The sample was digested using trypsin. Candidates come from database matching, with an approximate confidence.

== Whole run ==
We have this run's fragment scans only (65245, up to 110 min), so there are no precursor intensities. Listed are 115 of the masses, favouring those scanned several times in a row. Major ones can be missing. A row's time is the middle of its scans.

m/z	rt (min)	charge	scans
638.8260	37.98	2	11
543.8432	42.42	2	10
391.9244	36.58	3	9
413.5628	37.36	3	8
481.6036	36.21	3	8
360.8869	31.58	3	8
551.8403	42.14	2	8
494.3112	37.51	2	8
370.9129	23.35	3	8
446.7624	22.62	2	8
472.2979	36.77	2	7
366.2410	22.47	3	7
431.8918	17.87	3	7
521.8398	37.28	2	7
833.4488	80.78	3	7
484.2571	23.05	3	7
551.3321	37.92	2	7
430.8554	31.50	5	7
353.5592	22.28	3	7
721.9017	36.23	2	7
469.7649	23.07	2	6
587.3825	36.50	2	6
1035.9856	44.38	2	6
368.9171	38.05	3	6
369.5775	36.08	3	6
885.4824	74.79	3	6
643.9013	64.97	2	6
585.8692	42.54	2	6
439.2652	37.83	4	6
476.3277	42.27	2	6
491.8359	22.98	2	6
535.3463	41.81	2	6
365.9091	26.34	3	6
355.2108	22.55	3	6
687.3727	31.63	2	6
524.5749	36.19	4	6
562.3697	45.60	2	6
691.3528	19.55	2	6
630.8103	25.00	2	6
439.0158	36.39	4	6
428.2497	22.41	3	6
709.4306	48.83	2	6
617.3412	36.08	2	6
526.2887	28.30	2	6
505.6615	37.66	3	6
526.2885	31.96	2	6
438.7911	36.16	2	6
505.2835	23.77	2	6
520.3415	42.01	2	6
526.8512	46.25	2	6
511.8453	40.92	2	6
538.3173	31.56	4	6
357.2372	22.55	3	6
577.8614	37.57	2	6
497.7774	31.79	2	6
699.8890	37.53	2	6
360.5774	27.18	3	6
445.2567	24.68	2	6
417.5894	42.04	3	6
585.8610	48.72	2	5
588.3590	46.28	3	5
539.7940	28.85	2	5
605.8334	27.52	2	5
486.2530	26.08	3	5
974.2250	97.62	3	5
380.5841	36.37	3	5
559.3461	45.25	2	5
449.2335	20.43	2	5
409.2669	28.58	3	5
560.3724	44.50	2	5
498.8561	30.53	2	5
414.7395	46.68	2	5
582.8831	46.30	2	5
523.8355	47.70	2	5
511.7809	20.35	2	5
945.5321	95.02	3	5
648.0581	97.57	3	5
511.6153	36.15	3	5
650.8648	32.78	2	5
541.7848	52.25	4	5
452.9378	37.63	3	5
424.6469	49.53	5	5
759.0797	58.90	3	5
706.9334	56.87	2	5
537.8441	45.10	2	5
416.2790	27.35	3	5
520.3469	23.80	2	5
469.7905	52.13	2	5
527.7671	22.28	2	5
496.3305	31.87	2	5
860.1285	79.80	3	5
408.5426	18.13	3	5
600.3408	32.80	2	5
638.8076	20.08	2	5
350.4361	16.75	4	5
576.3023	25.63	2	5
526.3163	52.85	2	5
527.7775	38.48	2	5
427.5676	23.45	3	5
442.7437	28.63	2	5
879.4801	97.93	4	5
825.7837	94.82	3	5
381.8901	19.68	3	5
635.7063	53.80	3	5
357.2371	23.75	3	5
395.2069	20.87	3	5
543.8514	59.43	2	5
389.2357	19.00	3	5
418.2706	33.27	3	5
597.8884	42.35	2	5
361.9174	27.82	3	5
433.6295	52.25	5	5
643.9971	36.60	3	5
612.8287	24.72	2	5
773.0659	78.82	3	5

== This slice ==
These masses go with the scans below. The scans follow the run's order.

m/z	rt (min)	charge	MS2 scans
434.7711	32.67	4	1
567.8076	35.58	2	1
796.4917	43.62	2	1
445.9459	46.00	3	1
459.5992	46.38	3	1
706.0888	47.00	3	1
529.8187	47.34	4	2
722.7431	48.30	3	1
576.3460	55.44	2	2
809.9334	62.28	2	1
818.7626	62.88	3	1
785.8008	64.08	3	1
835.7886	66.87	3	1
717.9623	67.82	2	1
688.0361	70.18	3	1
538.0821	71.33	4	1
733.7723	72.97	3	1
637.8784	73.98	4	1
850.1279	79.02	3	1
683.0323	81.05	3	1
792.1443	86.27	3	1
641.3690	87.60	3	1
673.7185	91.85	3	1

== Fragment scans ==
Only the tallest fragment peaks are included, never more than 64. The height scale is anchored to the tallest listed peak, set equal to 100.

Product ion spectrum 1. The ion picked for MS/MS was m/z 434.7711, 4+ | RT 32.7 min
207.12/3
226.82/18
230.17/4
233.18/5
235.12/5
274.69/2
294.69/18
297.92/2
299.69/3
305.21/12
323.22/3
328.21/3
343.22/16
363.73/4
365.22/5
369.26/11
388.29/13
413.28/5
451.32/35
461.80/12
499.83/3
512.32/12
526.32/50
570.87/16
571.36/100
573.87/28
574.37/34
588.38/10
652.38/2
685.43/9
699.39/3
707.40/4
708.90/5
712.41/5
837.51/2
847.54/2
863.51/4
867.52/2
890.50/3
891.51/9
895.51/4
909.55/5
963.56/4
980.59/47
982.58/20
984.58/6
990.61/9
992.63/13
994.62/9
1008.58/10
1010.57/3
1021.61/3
What each peak is: y1+ +K(+304.21) 451.32 | y2+ +H 588.38 | y2++ 294.69 | y3+ +P 685.43 | y3++ 343.22 | b1++ +(+304.21)-K(+304.21) 369.26 | b3++ +QG 461.80 | b4++ +E 526.32 | cleaved tag 305.21
Call: (+304.21)-K(+304.21)QGEPHK(+304.21) [firm]

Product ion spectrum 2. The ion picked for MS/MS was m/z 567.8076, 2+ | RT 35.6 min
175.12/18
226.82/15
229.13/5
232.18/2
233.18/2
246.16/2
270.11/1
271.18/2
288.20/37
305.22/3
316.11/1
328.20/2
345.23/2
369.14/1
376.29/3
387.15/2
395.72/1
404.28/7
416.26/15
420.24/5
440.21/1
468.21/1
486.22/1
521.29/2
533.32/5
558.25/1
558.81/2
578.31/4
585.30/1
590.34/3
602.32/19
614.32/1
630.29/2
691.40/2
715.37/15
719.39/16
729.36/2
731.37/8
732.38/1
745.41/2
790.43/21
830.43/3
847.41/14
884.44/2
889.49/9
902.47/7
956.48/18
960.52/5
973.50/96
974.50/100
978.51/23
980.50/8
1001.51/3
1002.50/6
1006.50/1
What each peak is: y1+ +R 175.12 | y2+ +L 288.20 | y6+ 614.32 | y7+ +T 715.37 | b1+ +(+304.21)-D 420.24 | b2+ +T 521.29 | b3+ +G 578.31 | b5+ +PG 732.38 | b6+ +D 847.41 | y2-NH3+ 271.18 | cleaved tag 305.22
Call: (+304.21)-DTGPGDLR [firm]
Probably mixed in: (+304.21)-VEGEAVAR, charge 2, m/z 567.83; its peaks: y2+ 246.16 | y3+ 345.23 | y4+ 416.26 | b2+ 533.32 | b3+ 590.34 | y6+ 602.32 | b4+ 719.39 | y7+ 731.37 | b5+ 790.43 | b6+ 889.49

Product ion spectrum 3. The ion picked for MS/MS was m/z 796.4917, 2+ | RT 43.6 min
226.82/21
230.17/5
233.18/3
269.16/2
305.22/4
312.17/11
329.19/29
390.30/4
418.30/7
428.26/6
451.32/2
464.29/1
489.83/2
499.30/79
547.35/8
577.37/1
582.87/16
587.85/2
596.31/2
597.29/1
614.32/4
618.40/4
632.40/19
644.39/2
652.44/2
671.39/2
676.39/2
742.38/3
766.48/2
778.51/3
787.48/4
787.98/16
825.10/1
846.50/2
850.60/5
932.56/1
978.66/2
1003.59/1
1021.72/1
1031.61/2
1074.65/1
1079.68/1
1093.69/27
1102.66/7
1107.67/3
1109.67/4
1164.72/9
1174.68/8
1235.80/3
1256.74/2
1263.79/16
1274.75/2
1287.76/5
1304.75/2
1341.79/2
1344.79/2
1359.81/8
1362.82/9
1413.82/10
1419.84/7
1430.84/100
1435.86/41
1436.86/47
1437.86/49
What each peak is: y3+ +PGR 329.19 | y4+ +V 428.26 | y5+ +A 499.30 | y6+ +D 614.32 | y7+ +Q 742.38 | y8+ +K(+304.21) 1174.68 | y8++ 587.85 | b1+ +(+304.21)-I 418.30 | b2+ +K(+304.21) 850.60 | b3+ +Q 978.66 | b4+ +D 1093.69 | b4++ 547.35 | b5+ +A 1164.72 | b5++ 582.87 | b6+ +V 1263.79 | b6++ 632.40 | y3-NH3+ 312.17 | y6-H2O+ 596.31 | y6-NH3+ 597.29 | a1+ 390.30 | a6+ 1235.80 | prec-H2O++ 787.48 | prec-NH3++ 787.98 | internal K(+304.21)QD 676.39 | cleaved tag 305.22
Call: (+304.21)-IK(+304.21)QDAVPGR [firm]

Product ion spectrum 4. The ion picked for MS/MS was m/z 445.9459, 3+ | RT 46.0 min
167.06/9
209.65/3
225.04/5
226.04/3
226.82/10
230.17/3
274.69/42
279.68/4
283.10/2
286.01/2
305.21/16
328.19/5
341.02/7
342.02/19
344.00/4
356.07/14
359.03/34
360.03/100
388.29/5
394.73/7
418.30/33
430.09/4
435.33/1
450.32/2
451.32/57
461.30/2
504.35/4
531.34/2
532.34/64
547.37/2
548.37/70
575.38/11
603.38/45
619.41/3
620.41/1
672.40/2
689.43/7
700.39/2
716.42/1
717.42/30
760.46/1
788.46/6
What each peak is: y1+ +K(+304.21) 451.32 | y2+ +P 548.37 | y2++ 274.69 | y3+ +A 619.41 | b1+ +(+304.21)-L 418.30 | b2+ +N 532.34 | b3+ +A 603.38 | b4+ +N 717.42 | b5+ +A 788.46 | y2-NH3+ 531.34 | y4-NH3+ 716.42 | b4-NH3+ 700.39 | a2+ 504.35 | a3+ 575.38 | a4+ 689.43 | a5+ 760.46 | cleaved tag 305.21
Call: (+304.21)-LNANAPK(+304.21) [firm]

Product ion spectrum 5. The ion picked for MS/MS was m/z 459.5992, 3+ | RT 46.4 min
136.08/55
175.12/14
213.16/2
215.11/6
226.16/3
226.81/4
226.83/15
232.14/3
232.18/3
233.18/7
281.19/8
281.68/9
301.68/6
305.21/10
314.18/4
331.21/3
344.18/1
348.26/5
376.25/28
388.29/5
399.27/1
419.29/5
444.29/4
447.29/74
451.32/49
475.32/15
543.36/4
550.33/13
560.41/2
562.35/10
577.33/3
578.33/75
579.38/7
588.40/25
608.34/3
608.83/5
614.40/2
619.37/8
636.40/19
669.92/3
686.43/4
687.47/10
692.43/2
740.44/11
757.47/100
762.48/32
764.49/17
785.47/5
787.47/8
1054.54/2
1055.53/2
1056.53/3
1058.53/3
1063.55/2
What each peak is: y1+ +K(+304.21) 451.32 | y1++ 226.16 | y2+ +Q 579.38 | y3+ +G 636.40 | b1+ +(+304.21)-A 376.25 | b2+ +A 447.29 | b3+ +M 578.33 | y2-NH3+ 562.35 | y2-NH3++ 281.68 | y3-NH3+ 619.37 | a1+ 348.26 | a2+ 419.29 | a3+ 550.33 | imm. Y 136.08 | cleaved tag 305.21
Call: (+304.21)-AAMYGQK(+304.21) [good]

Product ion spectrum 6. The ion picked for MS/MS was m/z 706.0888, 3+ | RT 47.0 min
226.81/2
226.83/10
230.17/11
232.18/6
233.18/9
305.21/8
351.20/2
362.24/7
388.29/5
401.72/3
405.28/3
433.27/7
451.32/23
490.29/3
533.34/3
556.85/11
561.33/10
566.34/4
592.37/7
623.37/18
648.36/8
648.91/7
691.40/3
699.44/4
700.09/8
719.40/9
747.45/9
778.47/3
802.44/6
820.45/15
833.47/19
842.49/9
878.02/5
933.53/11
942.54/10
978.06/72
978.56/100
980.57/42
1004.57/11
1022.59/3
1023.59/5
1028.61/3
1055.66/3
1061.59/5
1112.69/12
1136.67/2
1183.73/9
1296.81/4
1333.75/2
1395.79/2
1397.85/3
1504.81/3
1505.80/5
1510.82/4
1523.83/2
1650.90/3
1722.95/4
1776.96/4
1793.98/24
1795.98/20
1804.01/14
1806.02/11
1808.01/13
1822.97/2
What each peak is: y1+ +K(+304.21) 451.32 | y2+ +D 566.34 | y3+ +G 623.37 | y4+ +K(+304.21) 1055.66 | y5+ +G 1112.69 | y5++ 556.85 | y6+ +A 1183.73 | y6++ 592.37 | y7+ +L 1296.81 | y7++ 648.91 | y8+ +T 1397.85 | y8++ 699.44 | y10++ +SA 778.47 | y12++ +GA 842.49 | y13++ +A 878.02 | b1+ +(+304.21)-G 362.24 | b2+ +A 433.27 | b3+ +G 490.29 | b4+ +A 561.33 | b5+ +S 648.36 | b6+ +A 719.40 | b7+ +T 820.45 | b8+ +L 933.53 | b9+ +A 1004.57 | b10+ +G 1061.59 | b11++ +K(+304.21) 747.45 | b13++ +GD 833.47 | b7-H2O+ 802.44 | a2+ 405.28 | a4+ 533.34 | a6+ 691.40 | prec-H2O+++ 700.09 | cleaved tag 305.21
Call: (+304.21)-GAGASATLAGK(+304.21)GDK(+304.21) [firm]

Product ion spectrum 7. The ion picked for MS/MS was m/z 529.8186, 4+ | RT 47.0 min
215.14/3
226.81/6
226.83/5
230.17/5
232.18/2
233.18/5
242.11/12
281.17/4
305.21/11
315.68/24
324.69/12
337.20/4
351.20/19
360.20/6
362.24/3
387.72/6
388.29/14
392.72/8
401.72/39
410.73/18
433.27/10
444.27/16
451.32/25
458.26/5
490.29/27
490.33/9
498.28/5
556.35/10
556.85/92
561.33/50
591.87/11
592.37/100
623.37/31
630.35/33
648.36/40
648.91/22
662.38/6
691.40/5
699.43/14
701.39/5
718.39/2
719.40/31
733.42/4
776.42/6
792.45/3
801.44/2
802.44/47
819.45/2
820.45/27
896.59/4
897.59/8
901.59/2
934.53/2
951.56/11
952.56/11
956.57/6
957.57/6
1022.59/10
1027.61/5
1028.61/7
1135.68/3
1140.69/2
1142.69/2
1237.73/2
Same neutral mass as scan 6, at another charge and at about the same time. Shared peaks include that scan's b6+, b7+, y1+, y3+, y5++, y6++, y7++ and y8++.
What each peak is: y1+ +K(+304.21) 451.32 | y3+ +GD 623.37 | y5++ +GK(+304.21) 556.85 | y6++ +A 592.37 | y7++ +L 648.91 | y8++ +T 699.43 | b1+ +(+304.21)-G 362.24 | b2+ +A 433.27 | b3+ +G 490.29 | b4+ +A 561.33 | b5+ +S 648.36 | b6+ +A 719.40 | b7+ +T 820.45 | b5-H2O+ 630.35 | b6-H2O+ 701.39 | b7-H2O+ 802.44 | a6+ 691.40 | a7+ 792.45 | internal TL 215.14 | internal GK(+304.21) 490.33 | internal GK(+304.21)GD 662.38 | cleaved tag 305.21
Call: (+304.21)-GAGASATLAGK(+304.21)GDK(+304.21) [firm]

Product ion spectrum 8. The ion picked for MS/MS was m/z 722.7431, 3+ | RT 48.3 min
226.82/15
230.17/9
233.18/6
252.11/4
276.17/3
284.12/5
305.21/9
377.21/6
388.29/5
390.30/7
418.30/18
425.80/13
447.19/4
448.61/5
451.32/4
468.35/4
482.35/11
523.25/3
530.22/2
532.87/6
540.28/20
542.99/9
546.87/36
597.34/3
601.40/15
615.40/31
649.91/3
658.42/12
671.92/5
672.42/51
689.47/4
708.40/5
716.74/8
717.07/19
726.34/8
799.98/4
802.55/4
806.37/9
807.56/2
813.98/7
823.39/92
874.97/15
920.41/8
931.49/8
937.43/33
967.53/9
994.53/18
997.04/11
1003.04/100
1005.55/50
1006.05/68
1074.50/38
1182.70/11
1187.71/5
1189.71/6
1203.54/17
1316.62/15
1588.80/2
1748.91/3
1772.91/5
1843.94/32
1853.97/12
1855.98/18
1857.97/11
What each peak is: y2+ +TR 276.17 | y3+ +T 377.21 | y4+ +Y 540.28 | y6+ +GE 726.34 | y7+ +P 823.39 | y8+ +N 937.43 | y9+ +H 1074.50 | y10+ +E 1203.54 | y11+ +L 1316.62 | y12+ +K(+304.21) 1748.91 | y12++ 874.97 | b1+ +(+304.21)-L 418.30 | b2++ +K(+304.21) 425.80 | b3++ +L 482.35 | b4++ +E 546.87 | b5++ +H 615.40 | b6++ +N 672.42 | b9++ +PGE 813.98 | y4-NH3+ 523.25 | y7-NH3+ 806.37 | y8-NH3+ 920.41 | a1+ 390.30 | prec-H2O+++ 716.74 | prec-NH3+++ 717.07 | internal HN 252.11 | internal PGE 284.12 | internal PGEY 447.19 | cleaved tag 305.21
Call: (+304.21)-LK(+304.21)LEHNPGEYTTR [firm]

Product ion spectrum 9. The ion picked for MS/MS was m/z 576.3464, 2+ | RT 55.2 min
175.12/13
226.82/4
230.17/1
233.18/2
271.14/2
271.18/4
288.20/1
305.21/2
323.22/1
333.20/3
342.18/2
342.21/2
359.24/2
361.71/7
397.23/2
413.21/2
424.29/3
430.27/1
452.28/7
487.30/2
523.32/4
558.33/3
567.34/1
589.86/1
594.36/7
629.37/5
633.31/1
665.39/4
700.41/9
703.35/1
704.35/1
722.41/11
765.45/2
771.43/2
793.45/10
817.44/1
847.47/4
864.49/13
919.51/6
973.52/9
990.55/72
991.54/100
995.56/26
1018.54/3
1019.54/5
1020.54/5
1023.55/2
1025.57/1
What each peak is: y1+ +R 175.12 | y2+ +I 288.20 | y3+ +A 359.24 | y4+ +A 430.27 | y5+ +G 487.30 | y6+ +A 558.33 | y7+ +A 629.37 | y8+ +A 700.41 | b1+ +(+304.21)-F 452.28 | b2+ +A 523.32 | b3+ +A 594.36 | b4+ +A 665.39 | b5+ +G 722.41 | b6+ +A 793.45 | b7+ +A 864.49 | y2-NH3+ 271.18 | y3-NH3+ 342.21 | a1+ 424.29 | a6+ 765.45 | prec-H2O++ 567.34 | internal AAAG 271.14 | cleaved tag 305.21
Call: (+304.21)-FAAAGAAIR [firm]

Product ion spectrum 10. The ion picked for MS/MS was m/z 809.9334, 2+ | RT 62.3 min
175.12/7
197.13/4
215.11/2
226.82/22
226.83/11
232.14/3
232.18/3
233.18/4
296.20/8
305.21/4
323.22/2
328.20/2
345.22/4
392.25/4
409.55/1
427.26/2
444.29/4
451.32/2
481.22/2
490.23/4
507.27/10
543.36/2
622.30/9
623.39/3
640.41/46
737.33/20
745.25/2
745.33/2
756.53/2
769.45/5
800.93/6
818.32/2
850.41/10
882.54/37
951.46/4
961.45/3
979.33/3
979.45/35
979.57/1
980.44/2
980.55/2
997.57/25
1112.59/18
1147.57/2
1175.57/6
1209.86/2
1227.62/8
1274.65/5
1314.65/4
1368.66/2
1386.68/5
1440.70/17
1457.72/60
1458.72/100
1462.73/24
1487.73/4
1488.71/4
What each peak is: y1+ +R 175.12 | y2+ +G 232.14 | y3+ +I 345.22 | y4+ +V 444.29 | y5+ +V 543.36 | y6+ +P 640.41 | y7+ +E 769.45 | y8+ +L 882.54 | y9+ +D 997.57 | y10+ +D 1112.59 | y11+ +D 1227.62 | b1+ +(+304.21)-S 392.25 | b2+ +D 507.27 | b3+ +D 622.30 | b4+ +D 737.33 | b5+ +L 850.41 | b6+ +E 979.45 | b8+ +PV 1175.57 | b9+ +V 1274.65 | y2-NH3+ 215.11 | y3-NH3+ 328.20 | y4-NH3+ 427.26 | y6-NH3+ 623.39 | b6-H2O+ 961.45 | a6+ 951.46 | a8+ 1147.57 | prec-H2O++ 800.93 | internal PV 197.13 | internal PVV 296.20 | cleaved tag 305.21
Call: (+304.21)-SDDDLEPVVIGR [firm]

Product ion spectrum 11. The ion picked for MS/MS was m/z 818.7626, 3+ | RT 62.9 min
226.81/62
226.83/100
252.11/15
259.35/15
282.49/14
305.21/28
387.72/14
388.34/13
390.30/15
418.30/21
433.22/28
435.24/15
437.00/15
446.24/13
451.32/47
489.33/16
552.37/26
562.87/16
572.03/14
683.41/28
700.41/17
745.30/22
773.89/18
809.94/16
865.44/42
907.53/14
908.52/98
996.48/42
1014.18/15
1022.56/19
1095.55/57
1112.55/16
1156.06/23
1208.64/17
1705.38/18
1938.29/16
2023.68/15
What each peak is: y1+ +K(+304.21) 451.32 | y2+ +T 552.37 | y3+ +M 683.41 | y5+ +PQ 908.52 | y6+ +N 1022.56 | b1+ +(+304.21)-L 418.30 | b2+ +A 489.33 | b5+ +TC(+57.02)D 865.44 | b6+ +M 996.48 | b7+ +V 1095.55 | b8+ +I 1208.64 | b11++ +SHN 773.89 | a1+ 390.30 | internal HN 252.11 | cleaved tag 305.21
Call: (+304.21)-LATC(+57.02)DMVISHNPQMTK(+304.21) [firm]

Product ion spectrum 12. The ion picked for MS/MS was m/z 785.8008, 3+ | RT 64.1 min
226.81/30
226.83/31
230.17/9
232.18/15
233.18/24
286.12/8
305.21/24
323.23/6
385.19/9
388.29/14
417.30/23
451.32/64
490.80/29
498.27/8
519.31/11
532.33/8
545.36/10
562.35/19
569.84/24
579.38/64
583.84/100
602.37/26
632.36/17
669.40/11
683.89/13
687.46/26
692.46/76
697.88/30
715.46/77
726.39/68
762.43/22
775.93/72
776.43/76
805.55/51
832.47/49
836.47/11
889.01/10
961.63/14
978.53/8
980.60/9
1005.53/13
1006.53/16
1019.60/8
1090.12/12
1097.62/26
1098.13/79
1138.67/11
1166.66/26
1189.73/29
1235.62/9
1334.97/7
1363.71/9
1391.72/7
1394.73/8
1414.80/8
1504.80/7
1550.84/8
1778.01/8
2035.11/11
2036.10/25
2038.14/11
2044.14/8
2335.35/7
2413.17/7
What each peak is: y1+ +K(+304.21) 451.32 | y2+ +Q 579.38 | y3+ +I 692.46 | y4+ +I 805.55 | y6+ +GV 961.63 | y8+ +PM 1189.73 | b3+ +(+304.21)-NK(+304.21)E 980.60 | b3++ 490.80 | b4++ +G 519.31 | b5+ +E 1166.66 | b5++ 583.84 | b6++ +P 632.36 | b7++ +M 697.88 | b8++ +G 726.39 | b9+ +V 1550.84 | b9++ 775.93 | b10++ +I 832.47 | b11++ +I 889.01 | y2-NH3+ 562.35 | b4-H2O+ 1019.60 | a5+ 1138.67 | internal PMG 286.12 | internal PMGV 385.19 | internal PMGVI 498.27 | cleaved tag 305.21 | b9++ isotope 776.43
Call: (+304.21)-NK(+304.21)EGEPMGVIIQK(+304.21) [firm]

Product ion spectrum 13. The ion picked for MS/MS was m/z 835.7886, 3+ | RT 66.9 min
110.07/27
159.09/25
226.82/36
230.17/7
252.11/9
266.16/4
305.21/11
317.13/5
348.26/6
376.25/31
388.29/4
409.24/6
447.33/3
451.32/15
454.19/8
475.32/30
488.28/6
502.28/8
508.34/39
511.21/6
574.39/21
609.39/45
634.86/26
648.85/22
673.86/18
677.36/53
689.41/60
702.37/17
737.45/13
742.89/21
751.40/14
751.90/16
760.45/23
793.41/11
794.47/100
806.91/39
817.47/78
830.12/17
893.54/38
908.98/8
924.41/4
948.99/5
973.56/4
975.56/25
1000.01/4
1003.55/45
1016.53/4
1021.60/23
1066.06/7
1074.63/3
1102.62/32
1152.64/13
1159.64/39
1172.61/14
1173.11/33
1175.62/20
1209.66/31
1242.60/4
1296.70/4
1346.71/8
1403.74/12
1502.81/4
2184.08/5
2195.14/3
What each peak is: y1+ +K(+304.21) 451.32 | y2+ +G 508.34 | y3+ +T 609.39 | y4+ +Q 737.45 | y5+ +G 794.47 | y6+ +V 893.54 | y7+ +Q 1021.60 | y8+ +M 1152.64 | y9+ +G 1209.66 | y10+ +H 1346.71 | y10++ 673.86 | y11+ +G 1403.74 | y11++ 702.37 | y12+ +V 1502.81 | y12++ 751.90 | y15++ +AGW 908.98 | b1+ +(+304.21)-A 376.25 | b2+ +V 475.32 | b3+ +V 574.39 | b4+ +D 689.41 | b5+ +A 760.45 | b6+ +G 817.47 | b7+ +W 1003.55 | b8+ +V 1102.62 | b9+ +G 1159.64 | b10+ +H 1296.70 | b10++ 648.85 | b11++ +G 677.36 | b12++ +M 742.89 | b13++ +Q 806.91 | b16++ +VGQ 948.99 | a1+ 348.26 | a2+ 447.33 | a7+ 975.56 | a8+ 1074.63 | prec-NH3+++ 830.12 | internal GHG 252.11 | internal GMQ 317.13 | internal HGMQ 454.19 | imm. H 110.07 | imm. W 159.09 | cleaved tag 305.21
Call: (+304.21)-AVVDAGWVGHGMQVGQTGK(+304.21) [firm]

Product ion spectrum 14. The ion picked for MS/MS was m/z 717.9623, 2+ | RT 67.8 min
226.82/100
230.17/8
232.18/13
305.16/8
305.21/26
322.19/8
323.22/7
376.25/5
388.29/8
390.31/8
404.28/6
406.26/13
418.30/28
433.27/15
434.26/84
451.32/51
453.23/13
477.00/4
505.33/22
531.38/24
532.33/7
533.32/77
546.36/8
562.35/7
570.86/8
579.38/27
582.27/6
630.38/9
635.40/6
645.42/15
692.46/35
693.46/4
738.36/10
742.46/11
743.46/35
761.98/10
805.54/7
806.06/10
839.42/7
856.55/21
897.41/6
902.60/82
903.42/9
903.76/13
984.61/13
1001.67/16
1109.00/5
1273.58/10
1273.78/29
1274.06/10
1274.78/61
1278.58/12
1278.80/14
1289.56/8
What each peak is: y1+ +K(+304.21) 451.32 | y2+ +Q 579.38 | y3+ +L 692.46 | y4+ +I 805.54 | y5+ +P 902.60 | y6+ +V 1001.67 | b1+ +(+304.21)-Q(+0.98) 434.26 | b2+ +V 533.32 | b3+ +P 630.38 | b4+ +I 743.46 | b5+ +L 856.55 | b6+ +Q 984.61 | y2-NH3+ 562.35 | a1+ 406.26 | a2+ 505.33 | cleaved tag 305.21
Call: (+304.21)-Q(+0.98)VPILQK(+304.21) [firm]

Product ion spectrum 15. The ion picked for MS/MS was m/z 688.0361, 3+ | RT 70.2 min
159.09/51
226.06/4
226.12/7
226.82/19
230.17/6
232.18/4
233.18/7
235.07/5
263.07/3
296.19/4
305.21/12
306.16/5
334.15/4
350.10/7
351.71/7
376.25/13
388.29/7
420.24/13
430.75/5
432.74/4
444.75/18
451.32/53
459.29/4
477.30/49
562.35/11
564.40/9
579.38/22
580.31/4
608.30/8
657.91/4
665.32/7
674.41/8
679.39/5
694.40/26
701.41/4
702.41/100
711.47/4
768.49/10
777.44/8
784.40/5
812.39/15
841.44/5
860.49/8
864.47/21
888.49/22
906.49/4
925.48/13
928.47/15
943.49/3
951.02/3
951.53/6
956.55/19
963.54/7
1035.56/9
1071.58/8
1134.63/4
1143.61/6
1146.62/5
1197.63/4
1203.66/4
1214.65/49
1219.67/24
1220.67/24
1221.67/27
What each peak is: y1+ +K(+304.21) 451.32 | y2+ +Q 579.38 | y3+ +D 694.40 | y4+ +M(+15.99) 841.44 | y5+ +S 928.47 | b1+ +(+304.21)-A 376.25 | b2+ +T 477.30 | b4+ +PQ 702.41 | b5+ +W 888.49 | b6+ +F 1035.56 | b7+ +V 1134.63 | y2-NH3+ 562.35 | y4-CH4SO+ 777.44 | y5-CH4SO+ 864.47 | y6-CH4SO+ 963.54 | y10-H2O++ 784.40 | b2-H2O+ 459.29 | a4+ 674.41 | a5+ 860.49 | internal PQ 226.12 | internal SM(+15.99) 235.07 | internal M(+15.99)D 263.07 | internal WF-CO 306.16 | internal WF 334.15 | internal SM(+15.99)D 350.10 | imm. W 159.09 | cleaved tag 305.21
Call: (+304.21)-ATPQWFVSM(+15.99)DQK(+304.21) [firm]
Probably mixed in: (+304.21)-DGMGFLK(+304.21), charge 2, m/z 688.40; its peaks: y2+ 564.40 | b3+ 608.30 | b4+ 665.32 | y3+ 711.47 | y4+ 768.49 | b5+ 812.39 | b6+ 925.48 | y6+ 956.55

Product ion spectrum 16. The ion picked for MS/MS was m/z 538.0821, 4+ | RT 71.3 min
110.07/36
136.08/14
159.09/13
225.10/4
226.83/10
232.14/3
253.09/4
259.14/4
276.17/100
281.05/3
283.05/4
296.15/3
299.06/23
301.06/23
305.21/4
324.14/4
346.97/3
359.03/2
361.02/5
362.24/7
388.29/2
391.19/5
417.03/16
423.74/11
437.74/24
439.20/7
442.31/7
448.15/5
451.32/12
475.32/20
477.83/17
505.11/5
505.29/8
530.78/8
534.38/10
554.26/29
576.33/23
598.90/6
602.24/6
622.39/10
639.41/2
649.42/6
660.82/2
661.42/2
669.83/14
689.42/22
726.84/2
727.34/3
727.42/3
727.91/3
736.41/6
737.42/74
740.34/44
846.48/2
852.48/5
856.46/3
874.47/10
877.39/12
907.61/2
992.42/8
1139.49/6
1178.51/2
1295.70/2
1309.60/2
What each peak is: y1+ +K(+304.21) 451.32 | y2++ +K(+304.21) 442.31 | y3++ +A 477.83 | y4++ +I 534.38 | y5++ +E 598.90 | y6++ +T 649.42 | b2+ +(+304.21)-AE 505.29 | b3+ +A 576.33 | b4+ +L 689.42 | b5+ +Y 852.48 | a4+ 661.42 | imm. Y 136.08 | cleaved tag 305.21
Call: (+304.21)-AEALYTEIAK(+304.21)K(+304.21) [firm]
Probably mixed in: (+304.21)-GLFDHWYDTR, charge 3, m/z 538.61; its peaks: y2+ 276.17 | y3+ 391.19 | b2+ 475.32 | y4+ 554.26 | b3+ 622.39 | b4+ 737.42 | y5+ 740.34 | b5+ 874.47 | y6+ 877.39 | y7+ 992.42 | y8+ 1139.49

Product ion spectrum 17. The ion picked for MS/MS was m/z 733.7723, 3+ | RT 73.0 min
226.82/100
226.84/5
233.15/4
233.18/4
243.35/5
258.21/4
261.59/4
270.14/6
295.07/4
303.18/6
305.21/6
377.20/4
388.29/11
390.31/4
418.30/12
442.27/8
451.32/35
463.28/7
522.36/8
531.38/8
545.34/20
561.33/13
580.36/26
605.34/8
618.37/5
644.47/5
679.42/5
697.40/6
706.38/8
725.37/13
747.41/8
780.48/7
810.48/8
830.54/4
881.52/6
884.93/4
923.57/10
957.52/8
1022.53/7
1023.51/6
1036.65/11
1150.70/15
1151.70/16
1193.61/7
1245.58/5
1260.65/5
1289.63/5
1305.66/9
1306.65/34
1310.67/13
What each peak is: y1+ +K(+304.21) 451.32 | y2+ +E 580.36 | y3+ +V 679.42 | y4+ +T 780.48 | y5+ +T 881.52 | b6+ 697.40 | b7+ +I 810.48 | b8+ +I 923.57 | b9+ +I 1036.65 | b10+ +N 1150.70 | internal PAT 270.14 | cleaved tag 305.21 | b10+ isotope 1151.70
Call: IADRLQIIINPATTVEK(+304.21) [firm]

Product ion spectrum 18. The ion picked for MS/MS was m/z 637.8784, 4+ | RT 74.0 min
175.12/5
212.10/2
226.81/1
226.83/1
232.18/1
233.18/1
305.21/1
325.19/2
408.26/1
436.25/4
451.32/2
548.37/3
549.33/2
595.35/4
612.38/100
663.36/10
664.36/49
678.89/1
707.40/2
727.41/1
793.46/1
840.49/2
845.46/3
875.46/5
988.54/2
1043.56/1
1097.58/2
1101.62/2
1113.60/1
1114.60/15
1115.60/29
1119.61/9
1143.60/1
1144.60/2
What each peak is: y1+ +K(+304.21) 451.32 | y2+ +P 548.37 | b6++ 678.89 | b7++ +G 707.40 | b9++ +FE 845.46 | cleaved tag 305.21
Call: (+304.21)-K(+304.21)QYEAQGFEVVIPK(+304.21) [good]
Probably mixed in: (+304.21)-MLDPNLLR, charge 2, m/z 638.37; its peaks: y1+ 175.12 | b2+ 549.33 | y5+ 612.38 | b3+ 664.36 | y6+ 727.41 | y7+ 840.49 | b5+ 875.46 | b6+ 988.54 | b7+ 1101.62

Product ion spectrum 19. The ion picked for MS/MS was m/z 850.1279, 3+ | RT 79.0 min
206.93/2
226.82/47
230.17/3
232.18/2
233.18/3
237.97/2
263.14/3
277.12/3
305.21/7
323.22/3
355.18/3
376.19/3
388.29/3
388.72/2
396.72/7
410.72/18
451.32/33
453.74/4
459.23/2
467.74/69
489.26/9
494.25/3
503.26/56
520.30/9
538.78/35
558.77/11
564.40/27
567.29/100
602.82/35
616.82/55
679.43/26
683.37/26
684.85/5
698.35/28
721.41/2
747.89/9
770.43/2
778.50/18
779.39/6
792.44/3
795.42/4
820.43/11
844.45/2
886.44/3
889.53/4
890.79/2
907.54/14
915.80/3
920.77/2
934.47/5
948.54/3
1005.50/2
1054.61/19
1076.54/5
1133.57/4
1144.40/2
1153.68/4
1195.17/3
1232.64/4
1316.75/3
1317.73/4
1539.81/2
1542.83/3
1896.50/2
What each peak is: y1+ +K(+304.21) 451.32 | y2+ +L 564.40 | y3+ +D 679.43 | y4+ +V 778.50 | y5+ +E 907.54 | y6+ +F 1054.61 | y7+ +V 1153.68 | b2+ +(+304.21)-NT 520.30 | b3+ +Y 683.37 | b4+ +H 820.43 | b4++ 410.72 | b5+ +N 934.47 | b5++ 467.74 | b6+ +A 1005.50 | b6++ 503.26 | b7+ +A 1076.54 | b7++ 538.78 | b8+ +G 1133.57 | b8++ 567.29 | b9+ +V 1232.64 | b9++ 616.82 | b10++ +Y 698.35 | b11++ +V 747.89 | y5-H2O+ 889.53 | b6-H2O++ 494.25 | b8-NH3++ 558.77 | a4+ 792.44 | prec-NH3+++ 844.45 | internal VY 263.14 | internal FE 277.12 | internal VFE 376.19 | cleaved tag 305.21
Call: (+304.21)-NTYHNAAGVYVFEVDLK(+304.21) [firm]

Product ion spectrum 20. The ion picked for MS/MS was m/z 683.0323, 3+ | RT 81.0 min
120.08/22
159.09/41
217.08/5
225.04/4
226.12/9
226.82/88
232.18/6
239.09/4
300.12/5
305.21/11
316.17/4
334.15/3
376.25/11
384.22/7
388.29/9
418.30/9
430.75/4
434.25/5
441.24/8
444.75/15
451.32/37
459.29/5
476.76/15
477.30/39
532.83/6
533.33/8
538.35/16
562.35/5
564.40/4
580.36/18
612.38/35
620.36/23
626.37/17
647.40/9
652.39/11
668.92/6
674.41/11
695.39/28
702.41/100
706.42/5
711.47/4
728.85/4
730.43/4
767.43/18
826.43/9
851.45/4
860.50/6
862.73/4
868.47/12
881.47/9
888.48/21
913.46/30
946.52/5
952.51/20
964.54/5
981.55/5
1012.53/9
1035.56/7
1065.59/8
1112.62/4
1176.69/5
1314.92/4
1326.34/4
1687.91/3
Relative to scan 15, this peptide measures about 15.01 Da lighter. Shared peaks include scan 15's b1+, b2+, b4+, b5+, b6+ and y1+. Shifted by that mass: that scan's y4+ to 826.43, y5+ to 913.46.
What each peak is: y1+ +K(+304.21) 451.32 | y2+ +Q(+0.98) 580.36 | y3+ +D 695.39 | y4+ +M 826.43 | y5+ +S 913.46 | y6+ +V 1012.53 | b1+ +(+304.21)-A 376.25 | b2+ +T 477.30 | b4+ +PQ 702.41 | b5+ +W 888.48 | b6+ +F 1035.56 | y2-H2O+ 562.35 | y9-NH3++ 728.85 | b2-H2O+ 459.29 | a4+ 674.41 | internal PQ 226.12 | internal WF 334.15 | imm. F 120.08 | imm. W 159.09 | cleaved tag 305.21
Call: (+304.21)-ATPQWFVSMDQ(+0.98)K(+304.21) [firm]

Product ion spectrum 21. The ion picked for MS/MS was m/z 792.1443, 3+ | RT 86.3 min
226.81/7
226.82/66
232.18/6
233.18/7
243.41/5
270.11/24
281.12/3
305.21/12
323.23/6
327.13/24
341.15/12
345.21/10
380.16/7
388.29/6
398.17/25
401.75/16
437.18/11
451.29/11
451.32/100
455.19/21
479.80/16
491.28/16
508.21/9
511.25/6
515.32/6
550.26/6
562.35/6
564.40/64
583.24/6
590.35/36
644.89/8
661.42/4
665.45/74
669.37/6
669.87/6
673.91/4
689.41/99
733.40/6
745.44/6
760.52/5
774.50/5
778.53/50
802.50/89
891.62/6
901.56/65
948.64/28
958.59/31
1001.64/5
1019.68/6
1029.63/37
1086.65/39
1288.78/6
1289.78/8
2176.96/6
What each peak is: y1+ +K(+304.21) 451.32 | y2+ +L 564.40 | y3+ +T 665.45 | y4+ +L 778.53 | y5+ +L 891.62 | y6+ +G 948.64 | y7+ +A 1019.68 | y10+ +PGD 1288.78 | y10++ 644.89 | b2+ +(+304.21)-GE 491.28 | b3+ +V 590.35 | b4+ +V 689.41 | b5+ +L 802.50 | b6+ +V 901.56 | b7+ +G 958.59 | b8+ +A 1029.63 | b9+ +G 1086.65 | y4-H2O+ 760.52 | a3+ 562.35 | a4+ 661.42 | a5+ 774.50 | internal PGD 270.11 | internal GPGD 327.13 | internal PGDA 341.15 | internal PGDAG 398.17 | internal PGDAGL 511.25 | cleaved tag 305.21 | y10+ isotope 1289.78
Call: (+304.21)-GEVVLVGAGPGDAGLLTLK(+304.21) [firm]

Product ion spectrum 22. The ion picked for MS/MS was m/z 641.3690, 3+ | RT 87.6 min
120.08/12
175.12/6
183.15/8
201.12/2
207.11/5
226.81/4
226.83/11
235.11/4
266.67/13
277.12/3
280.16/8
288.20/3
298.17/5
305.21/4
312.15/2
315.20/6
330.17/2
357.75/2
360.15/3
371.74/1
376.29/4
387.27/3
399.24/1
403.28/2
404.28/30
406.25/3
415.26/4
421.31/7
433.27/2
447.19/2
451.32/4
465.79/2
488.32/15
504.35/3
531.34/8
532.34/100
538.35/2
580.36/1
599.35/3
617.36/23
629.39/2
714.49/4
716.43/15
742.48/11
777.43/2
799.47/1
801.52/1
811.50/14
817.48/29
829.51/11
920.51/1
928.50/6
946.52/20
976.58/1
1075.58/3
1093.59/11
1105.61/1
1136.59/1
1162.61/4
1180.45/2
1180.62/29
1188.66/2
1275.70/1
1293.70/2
What each peak is: y1+ +R 175.12 | y2+ +L 288.20 | y3+ +V 387.27 | y4+ +T 488.32 | y5+ +E 617.36 | y6+ +V 716.43 | y7+ +T 817.48 | y8+ +E 946.52 | y9+ +F 1093.59 | y10+ +S 1180.62 | y11+ +L 1293.70 | b1+ +(+304.21)-V 404.28 | b2+ +Q 532.34 | b3+ +P 629.39 | b4+ +L 742.48 | b5+ +S 829.51 | b6+ +F 976.58 | b7+ +E 1105.61 | y5-H2O+ 599.35 | y7-H2O+ 799.47 | y8-H2O+ 928.50 | y9-H2O+ 1075.58 | y10-H2O+ 1162.61 | y11-H2O+ 1275.70 | b5-H2O+ 811.50 | b8-H2O+ 1188.66 | a1+ 376.29 | a2+ 504.35 | a4+ 714.49 | a5+ 801.52 | internal LS 201.12 | internal SF-CO 207.11 | internal SF 235.11 | internal FE 277.12 | internal PLS-H2O 280.16 | internal PLS 298.17 | internal ETV-H2O 312.15 | internal ETV 330.17 | imm. F 120.08 | cleaved tag 305.21
Call: (+304.21)-VQPLSFETVETVLR [firm]

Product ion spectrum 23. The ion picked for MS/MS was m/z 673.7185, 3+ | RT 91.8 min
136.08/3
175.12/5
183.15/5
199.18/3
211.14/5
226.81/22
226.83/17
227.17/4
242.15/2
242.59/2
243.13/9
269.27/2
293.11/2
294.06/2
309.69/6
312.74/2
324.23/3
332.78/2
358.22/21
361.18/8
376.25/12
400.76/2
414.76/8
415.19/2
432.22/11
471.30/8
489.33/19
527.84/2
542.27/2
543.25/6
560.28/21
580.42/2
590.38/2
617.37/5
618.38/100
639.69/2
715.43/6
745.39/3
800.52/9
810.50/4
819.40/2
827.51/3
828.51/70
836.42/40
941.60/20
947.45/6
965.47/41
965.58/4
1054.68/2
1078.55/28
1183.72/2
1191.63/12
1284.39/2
What each peak is: y1+ +R 175.12 | y3+ +GE 361.18 | y4+ +A 432.22 | y5+ +Q 560.28 | y7+ +YL 836.42 | y8+ +E 965.47 | y9+ +L 1078.55 | y10+ +L 1191.63 | b1+ +(+304.21)-A 376.25 | b2+ +I 489.33 | b3+ +E 618.38 | b4+ +P 715.43 | b5+ +L 828.51 | b6+ +L 941.60 | b7+ +L 1054.68 | b8+ +E 1183.72 | y4-NH3+ 415.19 | y5-H2O+ 542.27 | y5-NH3+ 543.25 | y7-NH3+ 819.40 | y8-H2O+ 947.45 | b5-H2O+ 810.50 | a3+ 590.38 | a5+ 800.52 | internal PL-CO 183.15 | internal LL-CO 199.18 | internal PL 211.14 | internal LL 227.17 | internal LQ 242.15 | internal IE 243.13 | internal EY 293.11 | internal PLL 324.23 | imm. Y 136.08
Call: (+304.21)-AIEPLLLEYLQAGER [firm]

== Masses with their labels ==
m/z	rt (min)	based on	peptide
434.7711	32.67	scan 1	(+304.21)-K(+304.21)QGEPHK(+304.21)
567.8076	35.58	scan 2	(+304.21)-DTGPGDLR
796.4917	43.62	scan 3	(+304.21)-IK(+304.21)QDAVPGR
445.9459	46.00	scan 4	(+304.21)-LNANAPK(+304.21)
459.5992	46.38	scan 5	(+304.21)-AAMYGQK(+304.21)
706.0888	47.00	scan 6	(+304.21)-GAGASATLAGK(+304.21)GDK(+304.21)
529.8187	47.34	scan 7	(+304.21)-GAGASATLAGK(+304.21)GDK(+304.21)
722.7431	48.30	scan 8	(+304.21)-LK(+304.21)LEHNPGEYTTR
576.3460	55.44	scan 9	(+304.21)-FAAAGAAIR
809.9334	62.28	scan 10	(+304.21)-SDDDLEPVVIGR
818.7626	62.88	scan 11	(+304.21)-LATC(+57.02)DMVISHNPQMTK(+304.21)
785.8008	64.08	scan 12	(+304.21)-NK(+304.21)EGEPMGVIIQK(+304.21)
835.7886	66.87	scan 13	(+304.21)-AVVDAGWVGHGMQVGQTGK(+304.21)
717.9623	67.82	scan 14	(+304.21)-Q(+0.98)VPILQK(+304.21)
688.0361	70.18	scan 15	(+304.21)-ATPQWFVSM(+15.99)DQK(+304.21)
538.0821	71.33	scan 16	(+304.21)-AEALYTEIAK(+304.21)K(+304.21)
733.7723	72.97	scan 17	IADRLQIIINPATTVEK(+304.21)
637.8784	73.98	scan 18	(+304.21)-K(+304.21)QYEAQGFEVVIPK(+304.21)
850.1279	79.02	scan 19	(+304.21)-NTYHNAAGVYVFEVDLK(+304.21)
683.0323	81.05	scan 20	(+304.21)-ATPQWFVSMDQ(+0.98)K(+304.21)
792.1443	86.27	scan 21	(+304.21)-GEVVLVGAGPGDAGLLTLK(+304.21)
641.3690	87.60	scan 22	(+304.21)-VQPLSFETVETVLR
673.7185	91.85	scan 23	(+304.21)-AIEPLLLEYLQAGER